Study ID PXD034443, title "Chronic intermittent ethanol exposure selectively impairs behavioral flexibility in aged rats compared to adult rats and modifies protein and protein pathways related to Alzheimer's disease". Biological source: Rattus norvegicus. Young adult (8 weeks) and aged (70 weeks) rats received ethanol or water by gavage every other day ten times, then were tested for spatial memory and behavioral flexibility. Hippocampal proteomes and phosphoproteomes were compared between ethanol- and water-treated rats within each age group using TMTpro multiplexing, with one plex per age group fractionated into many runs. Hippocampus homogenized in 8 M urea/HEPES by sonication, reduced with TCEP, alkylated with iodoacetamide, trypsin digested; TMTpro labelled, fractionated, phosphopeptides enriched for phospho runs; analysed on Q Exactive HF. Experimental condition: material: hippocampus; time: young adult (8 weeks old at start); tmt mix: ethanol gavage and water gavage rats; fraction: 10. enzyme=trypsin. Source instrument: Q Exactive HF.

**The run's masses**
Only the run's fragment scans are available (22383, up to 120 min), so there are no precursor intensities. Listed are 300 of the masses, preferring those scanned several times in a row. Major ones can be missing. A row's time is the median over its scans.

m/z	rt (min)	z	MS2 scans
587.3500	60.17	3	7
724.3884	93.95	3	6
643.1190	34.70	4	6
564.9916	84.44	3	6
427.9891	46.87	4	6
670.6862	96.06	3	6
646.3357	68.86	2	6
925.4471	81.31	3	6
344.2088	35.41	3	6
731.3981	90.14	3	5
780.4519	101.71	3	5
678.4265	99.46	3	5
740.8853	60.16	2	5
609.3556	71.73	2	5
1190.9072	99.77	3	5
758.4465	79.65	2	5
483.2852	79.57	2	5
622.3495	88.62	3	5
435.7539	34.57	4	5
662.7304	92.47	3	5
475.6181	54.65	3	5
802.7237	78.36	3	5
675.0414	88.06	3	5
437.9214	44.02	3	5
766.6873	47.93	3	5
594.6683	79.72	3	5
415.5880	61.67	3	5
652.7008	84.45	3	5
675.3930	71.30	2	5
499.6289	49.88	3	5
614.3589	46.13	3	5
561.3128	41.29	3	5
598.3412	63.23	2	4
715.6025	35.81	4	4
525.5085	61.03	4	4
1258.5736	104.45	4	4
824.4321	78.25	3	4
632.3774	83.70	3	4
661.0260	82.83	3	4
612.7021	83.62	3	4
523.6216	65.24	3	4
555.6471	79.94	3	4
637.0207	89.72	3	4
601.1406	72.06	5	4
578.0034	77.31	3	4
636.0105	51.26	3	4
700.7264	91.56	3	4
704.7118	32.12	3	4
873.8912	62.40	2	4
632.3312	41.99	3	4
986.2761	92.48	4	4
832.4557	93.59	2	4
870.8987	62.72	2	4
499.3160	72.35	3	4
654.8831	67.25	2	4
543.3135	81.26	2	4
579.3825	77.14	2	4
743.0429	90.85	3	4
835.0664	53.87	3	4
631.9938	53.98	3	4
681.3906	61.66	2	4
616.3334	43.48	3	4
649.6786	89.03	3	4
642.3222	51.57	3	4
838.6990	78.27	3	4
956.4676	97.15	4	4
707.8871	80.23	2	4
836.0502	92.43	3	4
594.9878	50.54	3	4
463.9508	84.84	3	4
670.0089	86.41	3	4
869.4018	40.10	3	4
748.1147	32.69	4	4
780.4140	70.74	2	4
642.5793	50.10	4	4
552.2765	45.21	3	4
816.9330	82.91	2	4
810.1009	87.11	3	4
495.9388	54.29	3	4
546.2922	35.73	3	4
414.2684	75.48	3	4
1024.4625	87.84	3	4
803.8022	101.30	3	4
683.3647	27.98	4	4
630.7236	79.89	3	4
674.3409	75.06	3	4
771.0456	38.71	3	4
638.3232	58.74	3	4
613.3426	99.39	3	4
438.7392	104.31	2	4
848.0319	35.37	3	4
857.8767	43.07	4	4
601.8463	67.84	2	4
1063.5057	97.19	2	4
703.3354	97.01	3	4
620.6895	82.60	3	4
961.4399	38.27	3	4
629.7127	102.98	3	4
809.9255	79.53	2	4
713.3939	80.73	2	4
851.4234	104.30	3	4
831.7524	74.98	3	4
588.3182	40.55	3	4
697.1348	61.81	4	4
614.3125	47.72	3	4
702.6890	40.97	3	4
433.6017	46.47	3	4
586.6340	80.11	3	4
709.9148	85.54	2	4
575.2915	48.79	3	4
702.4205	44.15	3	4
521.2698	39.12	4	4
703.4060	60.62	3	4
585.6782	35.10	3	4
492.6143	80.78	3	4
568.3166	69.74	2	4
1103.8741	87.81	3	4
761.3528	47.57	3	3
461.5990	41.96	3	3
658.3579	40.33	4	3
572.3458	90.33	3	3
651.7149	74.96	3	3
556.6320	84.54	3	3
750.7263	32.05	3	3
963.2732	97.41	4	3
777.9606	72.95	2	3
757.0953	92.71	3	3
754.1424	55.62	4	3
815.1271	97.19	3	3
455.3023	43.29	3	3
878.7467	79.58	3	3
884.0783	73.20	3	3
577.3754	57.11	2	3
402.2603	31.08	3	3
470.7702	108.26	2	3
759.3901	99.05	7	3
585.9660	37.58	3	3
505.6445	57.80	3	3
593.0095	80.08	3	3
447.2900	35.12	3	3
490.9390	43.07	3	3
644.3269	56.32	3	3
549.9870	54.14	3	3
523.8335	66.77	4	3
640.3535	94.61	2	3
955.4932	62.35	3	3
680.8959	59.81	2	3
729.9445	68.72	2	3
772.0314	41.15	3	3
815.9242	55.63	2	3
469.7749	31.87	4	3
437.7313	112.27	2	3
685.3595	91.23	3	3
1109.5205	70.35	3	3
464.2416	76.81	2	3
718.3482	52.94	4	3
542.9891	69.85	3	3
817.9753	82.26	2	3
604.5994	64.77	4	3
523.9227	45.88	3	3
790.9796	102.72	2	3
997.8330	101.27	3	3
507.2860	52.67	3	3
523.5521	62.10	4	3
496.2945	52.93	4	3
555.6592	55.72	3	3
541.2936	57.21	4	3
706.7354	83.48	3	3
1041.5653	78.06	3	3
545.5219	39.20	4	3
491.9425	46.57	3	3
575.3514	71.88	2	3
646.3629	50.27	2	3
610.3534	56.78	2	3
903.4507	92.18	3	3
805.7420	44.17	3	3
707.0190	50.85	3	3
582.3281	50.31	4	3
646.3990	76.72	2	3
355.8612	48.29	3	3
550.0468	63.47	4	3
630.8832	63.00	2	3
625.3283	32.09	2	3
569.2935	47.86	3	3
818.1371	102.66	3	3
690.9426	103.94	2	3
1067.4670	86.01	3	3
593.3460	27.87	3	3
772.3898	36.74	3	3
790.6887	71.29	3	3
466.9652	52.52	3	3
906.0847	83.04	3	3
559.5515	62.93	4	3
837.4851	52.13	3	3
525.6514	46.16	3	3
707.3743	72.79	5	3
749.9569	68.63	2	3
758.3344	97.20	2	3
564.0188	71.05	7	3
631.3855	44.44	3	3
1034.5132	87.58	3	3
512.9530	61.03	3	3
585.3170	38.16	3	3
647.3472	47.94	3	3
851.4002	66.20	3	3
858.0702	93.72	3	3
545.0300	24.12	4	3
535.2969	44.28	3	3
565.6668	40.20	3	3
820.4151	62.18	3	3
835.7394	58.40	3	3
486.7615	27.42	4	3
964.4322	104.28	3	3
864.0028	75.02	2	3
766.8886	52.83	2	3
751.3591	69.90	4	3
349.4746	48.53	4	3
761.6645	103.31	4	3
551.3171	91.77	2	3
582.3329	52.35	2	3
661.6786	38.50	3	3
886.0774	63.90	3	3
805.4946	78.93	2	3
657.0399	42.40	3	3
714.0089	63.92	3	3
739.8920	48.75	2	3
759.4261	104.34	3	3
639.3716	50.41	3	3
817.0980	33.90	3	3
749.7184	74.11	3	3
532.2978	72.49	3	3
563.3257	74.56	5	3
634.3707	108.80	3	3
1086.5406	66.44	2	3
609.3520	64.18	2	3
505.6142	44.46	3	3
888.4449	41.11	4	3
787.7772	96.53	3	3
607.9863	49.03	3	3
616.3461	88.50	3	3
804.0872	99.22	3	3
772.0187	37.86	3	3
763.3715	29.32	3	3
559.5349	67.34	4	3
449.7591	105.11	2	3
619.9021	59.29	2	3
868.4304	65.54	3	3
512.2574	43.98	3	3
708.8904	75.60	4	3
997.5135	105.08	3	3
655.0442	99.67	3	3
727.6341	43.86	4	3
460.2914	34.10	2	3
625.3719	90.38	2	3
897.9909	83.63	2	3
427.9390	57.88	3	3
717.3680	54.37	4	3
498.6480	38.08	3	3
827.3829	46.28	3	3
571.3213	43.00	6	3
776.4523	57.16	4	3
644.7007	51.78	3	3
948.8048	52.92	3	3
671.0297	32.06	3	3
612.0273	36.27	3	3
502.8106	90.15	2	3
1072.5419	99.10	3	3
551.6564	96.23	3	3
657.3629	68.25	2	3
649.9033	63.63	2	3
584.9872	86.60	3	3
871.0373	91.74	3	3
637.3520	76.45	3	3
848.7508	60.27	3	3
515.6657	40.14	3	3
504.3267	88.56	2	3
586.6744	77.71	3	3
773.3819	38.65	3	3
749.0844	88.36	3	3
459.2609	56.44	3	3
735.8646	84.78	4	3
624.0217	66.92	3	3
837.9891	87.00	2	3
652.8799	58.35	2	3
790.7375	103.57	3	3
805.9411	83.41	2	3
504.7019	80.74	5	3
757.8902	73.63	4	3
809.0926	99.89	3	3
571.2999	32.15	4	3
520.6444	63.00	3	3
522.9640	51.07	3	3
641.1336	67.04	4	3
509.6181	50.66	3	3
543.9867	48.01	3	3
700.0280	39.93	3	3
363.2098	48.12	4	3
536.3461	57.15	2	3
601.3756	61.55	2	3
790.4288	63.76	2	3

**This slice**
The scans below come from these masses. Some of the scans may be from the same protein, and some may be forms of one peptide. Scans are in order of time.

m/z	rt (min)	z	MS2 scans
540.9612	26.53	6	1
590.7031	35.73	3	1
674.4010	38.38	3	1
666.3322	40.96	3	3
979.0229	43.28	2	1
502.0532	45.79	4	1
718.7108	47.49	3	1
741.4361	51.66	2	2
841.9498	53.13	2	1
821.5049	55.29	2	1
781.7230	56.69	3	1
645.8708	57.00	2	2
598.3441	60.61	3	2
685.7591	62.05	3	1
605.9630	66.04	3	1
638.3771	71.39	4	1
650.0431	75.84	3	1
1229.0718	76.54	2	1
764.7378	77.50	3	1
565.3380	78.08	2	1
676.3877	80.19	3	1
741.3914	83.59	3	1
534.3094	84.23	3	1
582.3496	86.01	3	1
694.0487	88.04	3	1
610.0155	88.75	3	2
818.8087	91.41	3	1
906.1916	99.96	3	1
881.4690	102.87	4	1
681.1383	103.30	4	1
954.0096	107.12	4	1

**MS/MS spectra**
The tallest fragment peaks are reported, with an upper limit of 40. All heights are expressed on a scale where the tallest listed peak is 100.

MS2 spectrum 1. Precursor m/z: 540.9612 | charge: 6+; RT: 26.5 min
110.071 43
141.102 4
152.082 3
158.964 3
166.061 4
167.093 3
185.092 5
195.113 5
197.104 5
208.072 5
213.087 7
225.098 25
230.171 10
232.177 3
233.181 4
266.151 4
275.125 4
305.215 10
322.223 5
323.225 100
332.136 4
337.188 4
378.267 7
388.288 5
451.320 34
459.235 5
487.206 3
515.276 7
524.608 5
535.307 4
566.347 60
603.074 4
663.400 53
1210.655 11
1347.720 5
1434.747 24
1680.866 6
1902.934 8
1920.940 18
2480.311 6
Peptide call: none found

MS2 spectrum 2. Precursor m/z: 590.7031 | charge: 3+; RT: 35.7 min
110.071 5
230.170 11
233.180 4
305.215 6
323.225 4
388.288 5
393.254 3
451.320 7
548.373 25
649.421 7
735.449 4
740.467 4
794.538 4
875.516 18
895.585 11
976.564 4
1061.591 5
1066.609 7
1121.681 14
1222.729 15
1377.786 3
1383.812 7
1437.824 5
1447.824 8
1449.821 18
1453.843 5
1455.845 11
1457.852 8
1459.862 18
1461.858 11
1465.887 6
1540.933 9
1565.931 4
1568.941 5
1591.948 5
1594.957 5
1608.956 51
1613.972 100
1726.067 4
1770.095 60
Peptide call: [+304.2071]-GK[+304.2071]TPETPK[+304.2071], firm
Peak annotations:
whole tag	305.22
y1+	451.32
y2+	548.37
y3+	649.42
b2+	794.54
y5+	875.52
b3+	895.59
y6+	976.56
b5+	1121.68
b6+	1222.73
p+	1770.10

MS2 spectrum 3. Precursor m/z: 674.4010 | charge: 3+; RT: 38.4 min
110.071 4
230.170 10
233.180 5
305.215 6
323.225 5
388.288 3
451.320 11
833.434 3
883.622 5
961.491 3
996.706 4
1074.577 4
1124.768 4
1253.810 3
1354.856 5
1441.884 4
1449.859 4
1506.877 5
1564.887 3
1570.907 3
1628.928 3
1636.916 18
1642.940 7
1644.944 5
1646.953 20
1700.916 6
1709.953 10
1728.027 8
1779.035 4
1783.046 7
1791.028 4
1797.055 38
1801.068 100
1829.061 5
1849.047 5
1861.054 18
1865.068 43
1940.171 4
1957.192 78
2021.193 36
Peptide call: [+304.2071]-GAM[+15.9949]STEQIK[+304.2071]K[+304.2071], good
Peak annotations:
whole tag	305.22
y1+	451.32
b6-CH4SO+	833.43
y2+	883.62
b7-CH4SO+	961.49
y3+	996.71
b8-CH4SO+	1074.58
y4+	1124.77
y5+	1253.81
y6+	1354.86
y7+	1441.88
b9-CH4SO+	1506.88
y9-NH3+	1642.94
p+	2021.19

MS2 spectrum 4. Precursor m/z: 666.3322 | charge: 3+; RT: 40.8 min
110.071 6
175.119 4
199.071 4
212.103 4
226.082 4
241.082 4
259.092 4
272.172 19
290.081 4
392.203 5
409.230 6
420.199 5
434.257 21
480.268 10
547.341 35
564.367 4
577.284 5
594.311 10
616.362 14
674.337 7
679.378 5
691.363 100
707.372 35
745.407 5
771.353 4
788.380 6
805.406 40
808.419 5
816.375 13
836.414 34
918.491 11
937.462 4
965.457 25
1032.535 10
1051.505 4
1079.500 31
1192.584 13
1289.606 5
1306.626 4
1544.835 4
Peptide call: [+304.2071]-ELC[+57.0215]EENLNPNAHPR, firm
Peak annotations:
H immonium	110.07
y1+	175.12
internal NP	212.10
internal EE-H2O	241.08
internal EE	259.09
y2+	272.17
internal C[+57.0215]E	290.08
y3-NH3+	392.20
y3+	409.23
internal PNAH	420.20
b1+	434.26
y4+	480.27
b2+	547.34
y5-NH3+	577.28
y5+	594.31
y6-NH3+	674.34
a3+	679.38
y6+	691.36
b3+	707.37
y7-NH3+	788.38
y7+	805.41
a4+	808.42
b4+	836.41
y8+	918.49
a5+	937.46
b5+	965.46
y9+	1032.54
a6+	1051.51
b6+	1079.50
b7+	1192.58
b8-NH3+	1289.61
b8+	1306.63

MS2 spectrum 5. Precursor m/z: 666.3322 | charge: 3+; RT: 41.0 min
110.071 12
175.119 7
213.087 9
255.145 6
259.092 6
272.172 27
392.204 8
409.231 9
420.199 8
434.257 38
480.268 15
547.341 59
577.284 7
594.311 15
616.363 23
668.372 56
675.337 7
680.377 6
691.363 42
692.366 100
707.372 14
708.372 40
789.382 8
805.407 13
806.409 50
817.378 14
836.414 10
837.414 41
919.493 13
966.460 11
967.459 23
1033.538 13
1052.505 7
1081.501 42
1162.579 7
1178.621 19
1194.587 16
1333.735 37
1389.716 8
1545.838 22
Same precursor as scan 4 and at about the same time. Recurring here: scan 4's b4+, y1+, y2+, y3+, y4+, y5+, y6+ and y7+.
Peptide call: [+304.2071]-ELC[+57.0215]EENLNPNAHPR, firm
Peak annotations:
H immonium	110.07
y1+	175.12
y2-NH3+	255.15
y2+	272.17
y3-NH3+	392.20
y3+	409.23
internal PNAH	420.20
b1+	434.26
y4+	480.27
b2+	547.34
y5-NH3+	577.28
y5+	594.31
y6+	691.36
b3+	707.37
y7+	805.41
b4+	836.41

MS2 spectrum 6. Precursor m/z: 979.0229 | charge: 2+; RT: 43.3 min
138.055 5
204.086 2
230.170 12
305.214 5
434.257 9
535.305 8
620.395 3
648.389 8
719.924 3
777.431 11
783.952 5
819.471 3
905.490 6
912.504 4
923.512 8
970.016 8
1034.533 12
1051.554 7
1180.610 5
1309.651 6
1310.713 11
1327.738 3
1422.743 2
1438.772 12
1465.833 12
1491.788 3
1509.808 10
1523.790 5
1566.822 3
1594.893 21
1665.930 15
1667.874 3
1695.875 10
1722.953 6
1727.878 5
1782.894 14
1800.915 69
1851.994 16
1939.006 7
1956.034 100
Peptide call: [+304.2071]-ETIEQEK[+304.2071]QAGES, firm
Peak annotations:
whole tag	305.21
b1+	434.26
b2+	535.31
a3+	620.40
b3+	648.39
b4+	777.43
b5+	905.49
y6+	923.51
p-H2O++	970.02
b6+	1034.53
y8+	1180.61
y9+	1309.65
y10+	1422.74
y11+	1523.79
b8+	1594.89
b9+	1665.93
b10+	1722.95
b11+	1851.99

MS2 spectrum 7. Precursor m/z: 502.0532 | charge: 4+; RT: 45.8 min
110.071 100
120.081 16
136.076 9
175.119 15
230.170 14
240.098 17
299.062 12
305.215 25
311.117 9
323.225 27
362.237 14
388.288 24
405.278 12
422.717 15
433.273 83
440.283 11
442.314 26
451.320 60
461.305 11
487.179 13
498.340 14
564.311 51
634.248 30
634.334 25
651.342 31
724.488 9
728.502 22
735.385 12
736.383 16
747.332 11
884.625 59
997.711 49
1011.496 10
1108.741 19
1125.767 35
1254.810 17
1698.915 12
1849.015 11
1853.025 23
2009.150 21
Peptide call: [+304.2071]-GAMSTEQIK[+304.2071]K[+304.2071], firm
Peak annotations:
whole tag	305.22
b1+	362.24
a2+	405.28
b2+	433.27
y2++	442.31
y1+	451.32
b3+	564.31
b4+	651.34

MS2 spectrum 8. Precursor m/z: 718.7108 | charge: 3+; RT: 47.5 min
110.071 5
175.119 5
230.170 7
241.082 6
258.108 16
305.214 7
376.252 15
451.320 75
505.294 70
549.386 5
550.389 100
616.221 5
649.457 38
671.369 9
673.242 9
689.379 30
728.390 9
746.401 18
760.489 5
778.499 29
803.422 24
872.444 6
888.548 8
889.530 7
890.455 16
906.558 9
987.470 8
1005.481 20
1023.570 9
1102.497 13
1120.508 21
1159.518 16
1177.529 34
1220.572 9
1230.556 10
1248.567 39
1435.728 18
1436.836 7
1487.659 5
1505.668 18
Peptide call: [+304.2071]-AEPSGGSDN[+0.9840]GAQEVVK[+304.2071], firm
Peak annotations:
internal QE	258.11
whole tag	305.21
b1+	376.25
y1+	451.32
b2+	505.29
y2+	550.39
y3+	649.46
b4-H2O+	671.37
b4+	689.38
b5-H2O+	728.39
b5+	746.40
y4-H2O+	760.49
y4+	778.50
b6+	803.42
b7-H2O+	872.44
y5-H2O+	888.55
y5-NH3+	889.53
b7+	890.46
y5+	906.56
b8-H2O+	987.47
b8+	1005.48
b9-H2O+	1102.50
b9+	1120.51
b10-H2O+	1159.52
b10+	1177.53
a11+	1220.57
b11-H2O+	1230.56
b11+	1248.57
b13-H2O+	1487.66
b13+	1505.67

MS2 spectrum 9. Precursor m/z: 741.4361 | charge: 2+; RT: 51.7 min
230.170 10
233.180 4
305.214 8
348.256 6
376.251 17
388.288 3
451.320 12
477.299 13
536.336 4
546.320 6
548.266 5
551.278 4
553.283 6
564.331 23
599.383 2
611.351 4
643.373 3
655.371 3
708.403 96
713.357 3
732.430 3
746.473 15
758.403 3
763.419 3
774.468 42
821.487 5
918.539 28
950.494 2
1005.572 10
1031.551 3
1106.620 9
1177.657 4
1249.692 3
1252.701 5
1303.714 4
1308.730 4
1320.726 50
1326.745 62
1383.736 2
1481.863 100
Peptide call: [+304.2071]-ATSPLPC[+57.0215]K[+304.2071], firm
Peak annotations:
whole tag	305.21
a1+	348.26
b1+	376.25
y1+	451.32
b2+	477.30
a3+	536.34
b3-H2O+	546.32
b3+	564.33
y2+	611.35
b4-H2O+	643.37
y3+	708.40
p-H2O++	732.43
a5+	746.47
b5+	774.47
y4+	821.49
y5+	918.54
y6+	1005.57
b7+	1031.55
y7+	1106.62
p+	1481.86

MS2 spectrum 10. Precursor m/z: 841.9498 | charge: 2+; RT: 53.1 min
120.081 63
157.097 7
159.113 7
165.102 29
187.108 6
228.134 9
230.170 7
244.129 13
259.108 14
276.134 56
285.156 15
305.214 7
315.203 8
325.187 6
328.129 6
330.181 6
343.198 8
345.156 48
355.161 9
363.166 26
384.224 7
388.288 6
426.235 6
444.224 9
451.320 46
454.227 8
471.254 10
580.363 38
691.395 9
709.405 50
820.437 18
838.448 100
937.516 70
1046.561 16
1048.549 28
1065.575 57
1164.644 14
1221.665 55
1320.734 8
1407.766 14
Peptide call: FQSVGVQVEEEK[+304.2071], firm
Peak annotations:
F immonium	120.08
internal VG	157.10
internal SV-CO	159.11
internal SV	187.11
internal VQ	228.13
internal SVG	244.13
b2-NH3+	259.11
b2+	276.13
internal GVQ	285.16
whole tag	305.21
internal SVGV	343.20
b3-H2O+	345.16
b3+	363.17
internal VGVQ	384.22
b4-H2O+	444.22
y1+	451.32
y2+	580.36
y3-H2O+	691.40
y3+	709.41
y4-H2O+	820.44
y4+	838.45
y5+	937.52
y6-NH3+	1048.55
y6+	1065.58
y7+	1164.64
y8+	1221.67
y9+	1320.73
y10+	1407.77

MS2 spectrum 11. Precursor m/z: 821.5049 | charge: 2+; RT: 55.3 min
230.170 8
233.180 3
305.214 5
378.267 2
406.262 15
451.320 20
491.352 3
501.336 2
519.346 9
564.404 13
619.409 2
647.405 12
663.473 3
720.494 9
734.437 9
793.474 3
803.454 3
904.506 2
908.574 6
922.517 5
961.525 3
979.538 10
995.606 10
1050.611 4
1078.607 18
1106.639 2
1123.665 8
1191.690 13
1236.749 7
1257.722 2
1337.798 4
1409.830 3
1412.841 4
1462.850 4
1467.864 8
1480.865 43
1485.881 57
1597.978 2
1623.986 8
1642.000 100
Peptide call: [+304.2071]-TIQSSTGVIK[+304.2071], firm
Peak annotations:
whole tag	305.21
a1+	378.27
b1+	406.26
y1+	451.32
a2+	491.35
b2-H2O+	501.34
b2+	519.35
y2+	564.40
a3+	619.41
b3+	647.41
y3+	663.47
y4+	720.49
b4+	734.44
b5-H2O+	803.45
b6-H2O+	904.51
y6+	908.57
b6+	922.52
b7-H2O+	961.53
b7+	979.54
y7+	995.61
a8+	1050.61
b8+	1078.61
y8-NH3+	1106.64
y8+	1123.67
b9+	1191.69
y9+	1236.75
p+	1642.00

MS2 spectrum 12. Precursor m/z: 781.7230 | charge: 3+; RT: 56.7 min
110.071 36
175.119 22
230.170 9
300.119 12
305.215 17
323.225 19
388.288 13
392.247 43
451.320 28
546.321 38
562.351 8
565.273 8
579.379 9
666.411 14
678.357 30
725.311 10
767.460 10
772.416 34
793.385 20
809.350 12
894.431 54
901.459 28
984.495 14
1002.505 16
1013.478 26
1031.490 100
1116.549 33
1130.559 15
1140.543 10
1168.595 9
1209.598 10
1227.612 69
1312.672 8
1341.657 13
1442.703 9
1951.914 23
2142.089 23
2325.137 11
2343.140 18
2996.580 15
Peptide call: [+304.2071]-SPGPEETNPVHTDIFQDR, firm
Peak annotations:
H immonium	110.07
y1+	175.12
whole tag	305.22
b1+	392.25
b3+	546.32
y4+	565.27
y5+	678.36
b5+	772.42
y6+	793.39
y7+	894.43
b6+	901.46
b7-H2O+	984.50
b7+	1002.51
y8-H2O+	1013.48
y8+	1031.49
b8+	1116.55
y9+	1130.56
y10-H2O+	1209.60
y10+	1227.61
b10+	1312.67
y11+	1341.66
y12+	1442.70
y17+	1951.91
p+	2343.14

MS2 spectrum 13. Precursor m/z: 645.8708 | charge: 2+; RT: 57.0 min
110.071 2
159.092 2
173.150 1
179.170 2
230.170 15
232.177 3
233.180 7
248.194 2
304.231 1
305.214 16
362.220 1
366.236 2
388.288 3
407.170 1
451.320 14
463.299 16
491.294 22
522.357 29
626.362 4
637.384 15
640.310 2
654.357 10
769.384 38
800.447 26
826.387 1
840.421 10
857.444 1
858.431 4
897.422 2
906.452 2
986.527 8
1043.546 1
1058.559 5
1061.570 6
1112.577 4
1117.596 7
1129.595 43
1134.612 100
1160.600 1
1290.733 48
Peptide call: unassigned

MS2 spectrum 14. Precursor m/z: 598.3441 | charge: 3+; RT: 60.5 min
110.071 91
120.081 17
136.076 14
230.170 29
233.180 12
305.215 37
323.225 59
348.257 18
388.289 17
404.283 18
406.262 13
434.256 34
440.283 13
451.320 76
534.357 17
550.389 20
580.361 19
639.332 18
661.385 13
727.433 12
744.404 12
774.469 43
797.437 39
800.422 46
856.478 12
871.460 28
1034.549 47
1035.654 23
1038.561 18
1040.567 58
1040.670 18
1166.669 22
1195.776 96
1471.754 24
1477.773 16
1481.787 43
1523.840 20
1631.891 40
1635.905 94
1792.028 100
Peptide call: no peptide assigned

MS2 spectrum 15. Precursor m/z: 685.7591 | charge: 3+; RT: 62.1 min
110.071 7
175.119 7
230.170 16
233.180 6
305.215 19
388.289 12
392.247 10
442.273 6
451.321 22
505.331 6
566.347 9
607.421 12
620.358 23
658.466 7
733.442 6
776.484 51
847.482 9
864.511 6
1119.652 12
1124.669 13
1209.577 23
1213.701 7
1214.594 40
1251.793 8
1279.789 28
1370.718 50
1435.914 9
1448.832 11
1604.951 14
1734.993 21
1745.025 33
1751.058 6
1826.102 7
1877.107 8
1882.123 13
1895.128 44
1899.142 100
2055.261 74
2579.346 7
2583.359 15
Peptide call: [+304.2071]-SIDLNK[+304.2071]PIDK[+304.2071], firm
Peak annotations:
whole tag	305.22
b1+	392.25
y1+	451.32
b2+	505.33
y2+	566.35
b3+	620.36
b4+	733.44
y4+	776.48
b5+	847.48
a6+	1251.79
b6+	1279.79
y7+	1435.91
b9+	1604.95
p+	2055.26

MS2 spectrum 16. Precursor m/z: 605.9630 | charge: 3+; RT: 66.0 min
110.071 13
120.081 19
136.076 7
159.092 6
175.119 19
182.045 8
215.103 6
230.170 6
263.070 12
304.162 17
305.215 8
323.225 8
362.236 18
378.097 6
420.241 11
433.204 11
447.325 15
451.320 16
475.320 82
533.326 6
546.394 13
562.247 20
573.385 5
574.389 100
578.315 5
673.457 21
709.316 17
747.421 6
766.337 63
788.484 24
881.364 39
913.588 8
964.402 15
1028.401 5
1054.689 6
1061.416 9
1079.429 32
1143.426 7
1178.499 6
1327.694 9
Peptide call: [+304.2071]-GLVVDM[+15.9949]DGFEEER, firm
Peak annotations:
F immonium	120.08
y1+	175.12
internal VD	215.10
internal DM[+15.9949]	263.07
y2+	304.16
whole tag	305.22
b1+	362.24
internal DM[+15.9949]D	378.10
y3+	433.20
a2+	447.33
b2+	475.32
a3+	546.39
y4+	562.25
b3+	574.39
b4+	673.46
y5+	709.32
y6+	766.34
b5+	788.48
y7+	881.36
y8-CH4SO+	964.40
y8+	1028.40
y9-CH4SO+	1079.43
y9+	1143.43
y10-CH4SO+	1178.50

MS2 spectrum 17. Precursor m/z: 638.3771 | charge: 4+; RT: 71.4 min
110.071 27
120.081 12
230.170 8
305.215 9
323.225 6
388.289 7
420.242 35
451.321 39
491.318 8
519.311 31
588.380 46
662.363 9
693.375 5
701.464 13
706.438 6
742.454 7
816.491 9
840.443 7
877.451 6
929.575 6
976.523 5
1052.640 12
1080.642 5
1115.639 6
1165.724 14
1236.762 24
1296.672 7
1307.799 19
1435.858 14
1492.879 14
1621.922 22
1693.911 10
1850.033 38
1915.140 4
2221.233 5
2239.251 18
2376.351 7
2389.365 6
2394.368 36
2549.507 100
Peptide call: [+304.2071]-WK[+304.2071]ELAAQGELDLHK[+304.2071], firm
Peak annotations:
H immonium	110.07
whole tag	305.22
y1+	451.32
y2+	588.38
y3+	701.46
y4+	816.49
y5+	929.58
b3+	1052.64
y7+	1115.64
b4+	1165.72
b5+	1236.76
b6+	1307.80
b7+	1435.86
b8+	1492.88
b9+	1621.92
b11+	1850.03

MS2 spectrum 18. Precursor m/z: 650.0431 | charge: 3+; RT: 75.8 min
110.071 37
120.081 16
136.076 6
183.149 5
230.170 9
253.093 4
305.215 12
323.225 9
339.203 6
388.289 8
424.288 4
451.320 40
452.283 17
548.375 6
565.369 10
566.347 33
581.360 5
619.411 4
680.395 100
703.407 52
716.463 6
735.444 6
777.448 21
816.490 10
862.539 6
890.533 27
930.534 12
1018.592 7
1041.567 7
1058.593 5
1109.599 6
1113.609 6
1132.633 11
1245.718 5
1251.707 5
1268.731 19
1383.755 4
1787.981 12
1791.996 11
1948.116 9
Peptide call: [+304.2071]-FIDPLQNLHDK[+304.2071], firm
Peak annotations:
H immonium	110.07
F immonium	120.08
internal HD	253.09
whole tag	305.22
internal PLQ	339.20
a1+	424.29
y1+	451.32
b1+	452.28
b2+	565.37
y2+	566.35
b3+	680.40
y3+	703.41
b4+	777.45
y4+	816.49
a5+	862.54
b5+	890.53
y5+	930.53
b6+	1018.59
y6-NH3+	1041.57
y6+	1058.59
b7+	1132.63
b8+	1245.72
y8-NH3+	1251.71
y8+	1268.73
y9+	1383.76
p+	1948.12

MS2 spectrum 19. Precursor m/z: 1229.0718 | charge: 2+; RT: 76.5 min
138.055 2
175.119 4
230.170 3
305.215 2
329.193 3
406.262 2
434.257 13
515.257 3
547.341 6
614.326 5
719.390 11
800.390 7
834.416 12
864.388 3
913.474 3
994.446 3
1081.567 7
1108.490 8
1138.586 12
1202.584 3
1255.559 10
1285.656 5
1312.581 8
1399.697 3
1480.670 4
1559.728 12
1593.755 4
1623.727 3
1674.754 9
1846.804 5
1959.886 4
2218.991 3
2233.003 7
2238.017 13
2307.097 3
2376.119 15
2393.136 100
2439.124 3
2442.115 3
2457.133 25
Peptide call: [+304.2071]-ELGDDC[+57.0215]NFGPALGEVGEAM[+15.9949]R, firm
Peak annotations:
y1+	175.12
whole tag	305.22
y3-CH4SO+	329.19
a1+	406.26
b1+	434.26
y5-CH4SO+	515.26
b2+	547.34
y6-CH4SO+	614.33
b4+	719.39
y8-CH4SO+	800.39
b5+	834.42
y8+	864.39
y9-CH4SO+	913.47
b6+	994.45
y11-CH4SO+	1081.57
b7+	1108.49
y12-CH4SO+	1138.59
y12+	1202.58
b8+	1255.56
y13-CH4SO+	1285.66
b9+	1312.58
y14-CH4SO+	1399.70
b11+	1480.67
y15-CH4SO+	1559.73
b12+	1593.76
y15+	1623.73
y16-CH4SO+	1674.75
y18-CH4SO+	1846.80
y19-CH4SO+	1959.89
p+	2457.13

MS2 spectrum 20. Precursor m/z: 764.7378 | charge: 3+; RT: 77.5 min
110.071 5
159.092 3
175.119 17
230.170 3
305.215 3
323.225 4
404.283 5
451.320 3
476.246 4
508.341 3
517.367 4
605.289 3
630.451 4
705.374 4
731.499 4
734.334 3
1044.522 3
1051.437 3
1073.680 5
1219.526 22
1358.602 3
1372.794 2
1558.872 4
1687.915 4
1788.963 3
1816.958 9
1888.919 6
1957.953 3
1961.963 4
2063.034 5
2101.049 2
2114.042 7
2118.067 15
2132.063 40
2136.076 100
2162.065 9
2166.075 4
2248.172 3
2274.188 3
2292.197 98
Peptide call: [+304.2071]-VLLTWRPAGMEEEVSDR, firm
Peak annotations:
W immonium	159.09
y1+	175.12
whole tag	305.22
b1+	404.28
y4+	476.25
b2+	517.37
y5+	605.29
b3+	630.45
b4+	731.50
y6+	734.33
y9+	1051.44
b6+	1073.68
y11+	1219.53
y12-NH3+	1358.60
b11+	1558.87
b12+	1687.92
a13+	1788.96
b13+	1816.96
y16+	1888.92
b16-NH3+	2101.05
b16+	2118.07
p+	2292.20

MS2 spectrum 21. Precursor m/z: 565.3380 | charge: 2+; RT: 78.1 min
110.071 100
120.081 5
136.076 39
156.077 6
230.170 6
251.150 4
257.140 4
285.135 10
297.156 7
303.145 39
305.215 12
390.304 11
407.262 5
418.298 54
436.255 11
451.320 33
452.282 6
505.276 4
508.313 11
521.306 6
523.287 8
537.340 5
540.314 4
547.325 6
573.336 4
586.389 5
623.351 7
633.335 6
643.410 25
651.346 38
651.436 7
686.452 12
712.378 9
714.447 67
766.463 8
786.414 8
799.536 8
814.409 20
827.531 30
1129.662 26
Peptide call: [+304.2071]-LPAGAIHF, good
Peak annotations:
H immonium	110.07
F immonium	120.08
internal IH	251.15
y2-H2O+	285.14
internal PAGA	297.16
y2+	303.15
whole tag	305.22
a1+	390.30
b1+	418.30
b3+	586.39
b4+	643.41
a5+	686.45
y7+	712.38
b5+	714.45
a6+	799.54
b6+	827.53
p+	1129.66

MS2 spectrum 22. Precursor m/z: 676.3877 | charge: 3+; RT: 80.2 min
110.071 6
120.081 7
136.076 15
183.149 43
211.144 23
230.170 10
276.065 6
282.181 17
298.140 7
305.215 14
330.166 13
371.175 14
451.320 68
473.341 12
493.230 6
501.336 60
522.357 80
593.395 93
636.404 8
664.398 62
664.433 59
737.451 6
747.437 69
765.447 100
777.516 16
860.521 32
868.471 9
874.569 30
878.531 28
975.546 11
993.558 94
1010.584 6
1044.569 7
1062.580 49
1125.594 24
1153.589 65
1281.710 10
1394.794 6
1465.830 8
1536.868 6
Peptide call: [+304.2071]-PVYTLDC[+57.0215]PLAAAK[+304.2071], firm
Peak annotations:
Y immonium	136.08
internal PL-CO	183.15
internal PL	211.14
internal DC[+57.0215]	276.07
internal PLA	282.18
whole tag	305.22
internal TLD	330.17
internal C[+57.0215]PL	371.18
y1+	451.32
a2+	473.34
internal YTLD	493.23
b2+	501.34
y2+	522.36
y3+	593.40
a3+	636.40
b3+	664.40
y4+	664.43
a4+	737.45
b4-H2O+	747.44
b4+	765.45
y5+	777.52
b5-H2O+	860.52
y6+	874.57
b5+	878.53
b6-H2O+	975.55
b6+	993.56
a7+	1125.59
b7+	1153.59

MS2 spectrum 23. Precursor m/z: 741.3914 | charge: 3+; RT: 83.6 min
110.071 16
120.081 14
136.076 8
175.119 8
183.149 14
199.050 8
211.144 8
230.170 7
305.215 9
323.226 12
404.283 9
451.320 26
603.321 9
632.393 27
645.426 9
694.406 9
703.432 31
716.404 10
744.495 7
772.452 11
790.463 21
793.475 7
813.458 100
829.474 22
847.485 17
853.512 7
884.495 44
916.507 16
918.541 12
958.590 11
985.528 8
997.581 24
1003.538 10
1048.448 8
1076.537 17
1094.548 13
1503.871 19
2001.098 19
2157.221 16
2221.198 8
Peptide call: [+304.2071]-VLDASGC[+57.0215]SMLAPLQTGAAR, firm
Peak annotations:
y1+	175.12
internal PL-CO	183.15
internal PL	211.14
whole tag	305.22
b1+	404.28
y6+	603.32
b3+	632.39
b4+	703.43
y7+	716.40
b5-H2O+	772.45
b5+	790.46
y8+	813.46
b6-H2O+	829.47
b6+	847.49
y9+	884.50
y10+	997.58
b8-H2O+	1076.54
b8+	1094.55

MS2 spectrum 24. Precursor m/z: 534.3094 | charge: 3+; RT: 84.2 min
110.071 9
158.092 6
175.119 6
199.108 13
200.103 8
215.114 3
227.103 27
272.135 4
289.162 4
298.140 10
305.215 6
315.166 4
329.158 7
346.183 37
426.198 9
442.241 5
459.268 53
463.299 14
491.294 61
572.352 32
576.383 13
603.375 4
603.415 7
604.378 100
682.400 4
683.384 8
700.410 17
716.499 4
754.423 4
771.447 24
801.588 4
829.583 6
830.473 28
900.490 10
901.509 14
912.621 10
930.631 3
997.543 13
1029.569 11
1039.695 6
Peptide call: [+304.2071]-WIPEAQILGGGR, firm
Peak annotations:
y1-NH3+	158.09
y1+	175.12
internal PE-CO	199.11
internal AQ	200.10
y2-NH3+	215.11
internal PE	227.10
y3-NH3+	272.14
y3+	289.16
internal PEA	298.14
whole tag	305.22
y4-NH3+	329.16
y4+	346.18
internal PEAQ	426.20
y5-NH3+	442.24
y5+	459.27
a1+	463.30
b1+	491.29
y6+	572.35
a2+	576.38
b2+	604.38
y7-NH3+	683.38
y7+	700.41
y8-NH3+	754.42
y8+	771.45
b4+	830.47
y9+	900.49
b5+	901.51
y10+	997.54
b6+	1029.57

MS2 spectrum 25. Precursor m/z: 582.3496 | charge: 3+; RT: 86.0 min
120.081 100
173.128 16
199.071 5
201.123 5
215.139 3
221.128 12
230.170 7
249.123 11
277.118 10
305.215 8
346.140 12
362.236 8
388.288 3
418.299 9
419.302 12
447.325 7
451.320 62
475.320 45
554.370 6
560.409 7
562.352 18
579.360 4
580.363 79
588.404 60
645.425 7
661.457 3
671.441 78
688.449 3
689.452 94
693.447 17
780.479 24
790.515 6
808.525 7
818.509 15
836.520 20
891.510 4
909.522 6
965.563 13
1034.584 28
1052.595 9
Peptide call: [+304.2071]-GLITFESLEK[+304.2071], firm
Peak annotations:
F immonium	120.08
internal SL-CO	173.13
internal SL	201.12
internal IT	215.14
internal TF-CO	221.13
internal TF	249.12
internal FE	277.12
whole tag	305.22
b1+	362.24
a2+	447.33
y1+	451.32
b2+	475.32
a3+	560.41
y2-H2O+	562.35
y2+	580.36
b3+	588.40
a4+	661.46
b4-H2O+	671.44
b4+	689.45
y3+	693.45
y4+	780.48
a5+	808.53
b5-H2O+	818.51
b5+	836.52
y5-H2O+	891.51
y5+	909.52
b6+	965.56
b7-H2O+	1034.58
b7+	1052.60

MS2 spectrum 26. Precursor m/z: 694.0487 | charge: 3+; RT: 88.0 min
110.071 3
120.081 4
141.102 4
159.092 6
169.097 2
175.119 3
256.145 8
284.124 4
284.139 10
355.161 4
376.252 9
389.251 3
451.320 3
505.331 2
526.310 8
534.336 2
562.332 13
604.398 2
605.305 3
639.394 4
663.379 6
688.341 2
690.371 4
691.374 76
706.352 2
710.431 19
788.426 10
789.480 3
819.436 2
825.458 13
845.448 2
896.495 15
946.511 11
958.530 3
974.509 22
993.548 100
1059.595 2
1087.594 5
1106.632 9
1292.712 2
Peptide call: [+304.2071]-AWEPWLPADALHTLR, firm
Peak annotations:
H immonium	110.07
internal PA-CO	141.10
W immonium	159.09
internal PA	169.10
y1+	175.12
internal PW-CO	256.15
internal PAD	284.12
internal PW	284.14
internal PADA	355.16
b1+	376.25
y3+	389.25
y4+	526.31
a2+	534.34
b2+	562.33
internal PADALH	605.31
y5+	639.39
a3+	663.38
b3+	691.37
y6+	710.43
b4+	788.43
y7+	825.46
y8+	896.50
a5+	946.51
b5+	974.51
y9+	993.55
a6+	1059.60
b6+	1087.59
y10+	1106.63
y11+	1292.71

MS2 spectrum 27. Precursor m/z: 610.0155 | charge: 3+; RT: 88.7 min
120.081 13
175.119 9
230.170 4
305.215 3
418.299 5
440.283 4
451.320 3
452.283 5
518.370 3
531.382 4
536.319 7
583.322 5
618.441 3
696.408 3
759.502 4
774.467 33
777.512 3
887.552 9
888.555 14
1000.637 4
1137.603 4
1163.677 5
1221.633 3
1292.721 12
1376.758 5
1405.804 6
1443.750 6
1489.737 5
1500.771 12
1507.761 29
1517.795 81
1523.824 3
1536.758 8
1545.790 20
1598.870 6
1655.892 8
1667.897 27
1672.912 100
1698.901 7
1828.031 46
Peptide call: [+304.2071]-ATLTQM[+15.9949]LNVIFTR, good
Peak annotations:
F immonium	120.08
y1+	175.12
whole tag	305.22
y4+	536.32
y9+	1137.60
y10-NH3+	1221.63
b9+	1292.72
b10+	1405.80
p+	1828.03

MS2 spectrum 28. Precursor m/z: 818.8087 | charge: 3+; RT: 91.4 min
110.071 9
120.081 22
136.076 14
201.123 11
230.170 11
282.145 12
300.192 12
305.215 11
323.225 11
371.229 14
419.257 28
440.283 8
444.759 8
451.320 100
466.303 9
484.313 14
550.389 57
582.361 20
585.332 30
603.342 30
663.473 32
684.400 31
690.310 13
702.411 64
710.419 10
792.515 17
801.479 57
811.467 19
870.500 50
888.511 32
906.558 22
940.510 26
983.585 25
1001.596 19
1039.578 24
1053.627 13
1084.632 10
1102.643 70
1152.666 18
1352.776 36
Peptide call: [+304.2071]-NPSVVSLTPTTFNELVK[+304.2071], firm
Peak annotations:
F immonium	120.08
internal SL	201.12
internal VSL	300.19
whole tag	305.22
b1+	419.26
y1+	451.32
y2+	550.39
b3-H2O+	585.33
b3+	603.34
y3+	663.47
b4-H2O+	684.40
internal PTTFNE	690.31
b4+	702.41
y4+	792.52
b5+	801.48
b6-H2O+	870.50
b6+	888.51
y5+	906.56
b7-H2O+	983.59
b7+	1001.60
y6+	1053.63
b8-H2O+	1084.63
b8+	1102.64
y9+	1352.78

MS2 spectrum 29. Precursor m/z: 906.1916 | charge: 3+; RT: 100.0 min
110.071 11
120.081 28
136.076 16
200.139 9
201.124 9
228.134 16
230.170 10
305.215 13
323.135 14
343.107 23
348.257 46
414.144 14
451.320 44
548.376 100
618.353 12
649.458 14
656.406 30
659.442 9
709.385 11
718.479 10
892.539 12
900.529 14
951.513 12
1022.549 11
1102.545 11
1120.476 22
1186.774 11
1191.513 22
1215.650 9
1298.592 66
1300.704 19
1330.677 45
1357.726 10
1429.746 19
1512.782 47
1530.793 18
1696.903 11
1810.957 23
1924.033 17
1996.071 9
Peptide call: [+304.2071]-TLHPFWEDVTPVVELVVK[+304.2071], good
Peak annotations:
H immonium	110.07
F immonium	120.08
whole tag	305.22
y1+	451.32
y3+	649.46
b3+	656.41
b5+	900.53
y8+	1186.77
b7+	1215.65
b8+	1330.68
b9+	1429.75
b10-H2O+	1512.78
b10+	1530.79

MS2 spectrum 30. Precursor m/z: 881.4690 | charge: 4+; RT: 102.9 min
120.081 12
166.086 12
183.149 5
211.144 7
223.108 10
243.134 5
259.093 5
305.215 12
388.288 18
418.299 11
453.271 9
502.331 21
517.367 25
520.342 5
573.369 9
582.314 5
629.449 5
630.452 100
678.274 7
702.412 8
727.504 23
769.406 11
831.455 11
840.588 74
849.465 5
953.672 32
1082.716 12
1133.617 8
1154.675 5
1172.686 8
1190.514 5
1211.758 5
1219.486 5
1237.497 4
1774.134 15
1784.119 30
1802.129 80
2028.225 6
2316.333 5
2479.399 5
Peptide call: [+304.2071]-IVIPLIEEASK[+304.2071]PESSNYGASSSSTMIGF, firm
Peak annotations:
F immonium	120.08
y1+	166.09
internal IP-CO	183.15
internal IP	211.14
y2+	223.11
internal IE	243.13
internal EE	259.09
whole tag	305.22
b1+	418.30
internal PLIE	453.27
internal SK[+304.2071]-H2O	502.33
b2+	517.37
internal SK[+304.2071]	520.34
internal PLIEE	582.31
b3+	630.45
internal PESSNY	678.27
b4+	727.50
b5+	840.59
b6+	953.67
b7+	1082.72
b8+	1211.76
a11+	1774.13
b11-H2O+	1784.12
b11+	1802.13
b13+	2028.23
b16+	2316.33
b17+	2479.40

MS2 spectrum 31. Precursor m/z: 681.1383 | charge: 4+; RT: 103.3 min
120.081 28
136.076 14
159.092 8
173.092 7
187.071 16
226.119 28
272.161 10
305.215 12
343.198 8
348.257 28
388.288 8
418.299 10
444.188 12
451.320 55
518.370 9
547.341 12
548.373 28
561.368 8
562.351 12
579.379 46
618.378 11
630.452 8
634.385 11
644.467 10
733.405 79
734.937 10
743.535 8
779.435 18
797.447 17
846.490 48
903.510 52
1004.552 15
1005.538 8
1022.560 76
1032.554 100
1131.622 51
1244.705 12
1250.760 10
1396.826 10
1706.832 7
Peptide call: [+304.2071]-EIADLGEVLATAVIPQW[+31.9898]QK[+304.2071], good
Peak annotations:
W immonium	159.09
internal AT	173.09
internal AD	187.07
internal PQ	226.12
internal TAV	272.16
whole tag	305.22
internal ATAV	343.20
internal PQW[+31.9898]	444.19
y1+	451.32
b2+	547.34
y2-H2O+	561.37
y2-NH3+	562.35
y2+	579.38
b3+	618.38
b4+	733.41
y3-H2O+	779.44
y3+	797.45
b5+	846.49
b6+	903.51
a7+	1004.55
y5-NH3+	1005.54
y5+	1022.56
b7+	1032.55
b8+	1131.62
b9+	1244.71

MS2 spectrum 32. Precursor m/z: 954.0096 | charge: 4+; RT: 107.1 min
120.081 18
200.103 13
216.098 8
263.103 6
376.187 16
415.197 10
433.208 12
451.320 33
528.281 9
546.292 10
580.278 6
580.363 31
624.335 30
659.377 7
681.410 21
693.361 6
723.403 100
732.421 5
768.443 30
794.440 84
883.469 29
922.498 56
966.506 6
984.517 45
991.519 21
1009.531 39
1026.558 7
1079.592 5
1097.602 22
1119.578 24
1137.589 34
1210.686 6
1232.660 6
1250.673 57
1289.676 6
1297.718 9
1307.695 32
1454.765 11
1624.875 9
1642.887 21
Peptide call: [+304.2071]-STMVAQSQIGFIDFIVEPTFSLLTDSTEK[+304.2071], firm
Peak annotations:
F immonium	120.08
internal AQ	200.10
internal QS	216.10
internal DF	263.10
internal FID	376.19
internal AQSQ	415.20
internal GFID	433.21
y1+	451.32
internal PTFSL	546.29
y2+	580.36
b3+	624.34
internal PTFSLL	659.38
y3+	681.41
b4+	723.40
y4+	768.44
b5+	794.44
y5+	883.47
b6+	922.50
y6-H2O+	966.51
y6+	984.52
b7-H2O+	991.52
b7+	1009.53
y7-H2O+	1079.59
y7+	1097.60
b8-H2O+	1119.58
b8+	1137.59
y8+	1210.69
b9-H2O+	1232.66
b9+	1250.67
b10-H2O+	1289.68
y9+	1297.72
b10+	1307.70
b11+	1454.77
y12-H2O+	1624.88
y12+	1642.89

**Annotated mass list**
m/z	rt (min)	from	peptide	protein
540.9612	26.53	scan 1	unknown	-
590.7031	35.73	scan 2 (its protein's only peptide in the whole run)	[+304.2071]-GK[+304.2071]TPETPK[+304.2071]	Prr36 (rests on one peptide)
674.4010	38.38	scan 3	[+304.2071]-GAM[+15.9949]STEQIK[+304.2071]K[+304.2071]	Aars1
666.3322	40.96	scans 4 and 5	[+304.2071]-ELC[+57.0215]EENLNPNAHPR	Dlgap1
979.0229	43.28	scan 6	[+304.2071]-ETIEQEK[+304.2071]QAGES	Tmsb4x
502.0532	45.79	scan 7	[+304.2071]-GAMSTEQIK[+304.2071]K[+304.2071]	Aars1
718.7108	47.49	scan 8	[+304.2071]-AEPSGGSDN[+0.9840]GAQEVVK[+304.2071]	Arfgef2
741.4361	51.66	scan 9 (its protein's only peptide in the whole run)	[+304.2071]-ATSPLPC[+57.0215]K[+304.2071]	Isyna1 (rests on one peptide)
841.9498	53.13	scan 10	FQSVGVQVEEEK[+304.2071]	Dlgap1
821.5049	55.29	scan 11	[+304.2071]-TIQSSTGVIK[+304.2071]	Dlgap1
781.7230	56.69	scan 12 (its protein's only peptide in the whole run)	[+304.2071]-SPGPEETNPVHTDIFQDR	Cx3cl1 (rests on one peptide)
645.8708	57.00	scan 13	unknown	-
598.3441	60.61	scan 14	unknown	-
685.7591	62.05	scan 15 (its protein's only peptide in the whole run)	[+304.2071]-SIDLNK[+304.2071]PIDK[+304.2071]	Dmwd (rests on one peptide)
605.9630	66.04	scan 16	[+304.2071]-GLVVDM[+15.9949]DGFEEER	Aars1
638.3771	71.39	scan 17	[+304.2071]-WK[+304.2071]ELAAQGELDLHK[+304.2071]	Pde1a
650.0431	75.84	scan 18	[+304.2071]-FIDPLQNLHDK[+304.2071]	Sh3gl2
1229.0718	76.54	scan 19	[+304.2071]-ELGDDC[+57.0215]NFGPALGEVGEAM[+15.9949]R	Sh3gl2
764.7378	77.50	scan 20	[+304.2071]-VLLTWRPAGMEEEVSDR	Arfgef2
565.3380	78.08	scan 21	[+304.2071]-LPAGAIHF	Os9
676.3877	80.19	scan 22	[+304.2071]-PVYTLDC[+57.0215]PLAAAK[+304.2071]	Aars1
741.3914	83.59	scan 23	[+304.2071]-VLDASGC[+57.0215]SMLAPLQTGAAR	Eri3
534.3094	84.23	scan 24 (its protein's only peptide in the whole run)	[+304.2071]-WIPEAQILGGGR	Mtmr12 (rests on one peptide)
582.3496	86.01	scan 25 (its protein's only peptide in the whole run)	[+304.2071]-GLITFESLEK[+304.2071]	Plgrkt (rests on one peptide)
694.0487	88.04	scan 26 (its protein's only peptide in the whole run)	[+304.2071]-AWEPWLPADALHTLR	Smpd1 (rests on one peptide)
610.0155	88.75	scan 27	[+304.2071]-ATLTQM[+15.9949]LNVIFTR	Arfgef2
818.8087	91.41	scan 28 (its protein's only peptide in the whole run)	[+304.2071]-NPSVVSLTPTTFNELVK[+304.2071]	Dnajc10 (rests on one peptide)
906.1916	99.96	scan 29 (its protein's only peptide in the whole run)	[+304.2071]-TLHPFWEDVTPVVELVVK[+304.2071]	Pcdh17 (rests on one peptide)
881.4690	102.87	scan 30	[+304.2071]-IVIPLIEEASK[+304.2071]PESSNYGASSSSTMIGF	Pde1a
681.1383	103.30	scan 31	[+304.2071]-EIADLGEVLATAVIPQW[+31.9898]QK[+304.2071]	Aars1
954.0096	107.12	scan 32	[+304.2071]-STMVAQSQIGFIDFIVEPTFSLLTDSTEK[+304.2071]	Pde1a

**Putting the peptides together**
- Scans 3, 7, 16, 22 and 31: 4 peptides of Alanine--tRNA ligase, cytoplasmic (Aars1, P50475). These scans cover residues 433-445, 642-651, 665-677 and 794-812 of its 968 residues.
- Scans 4, 5, 10 and 11: 3 peptides of Disks large-associated protein 1 (Dlgap1, P97836). These scans cover residues 531-540, 689-700 and 866-879 of its 992 residues.
- Scans 8, 20 and 27: 3 peptides of Brefeldin A-inhibited guanine nucleotide-exchange protein 2 (Arfgef2, Q7TSU1). These scans cover residues 184-196, 282-297 and 1492-1508 of its 1791 residues.
- Scans 17, 30 and 32: 3 peptides of Phosphodiesterase (Pde1a, A0A8I5Y792). These scans cover residues 433-489 and 538-551 of its 565 residues.
- Scans 18 and 19: 2 peptides of Endophilin-A1 (Sh3gl2, O35179). These scans cover residues 103-122 and 139-149 of its 352 residues.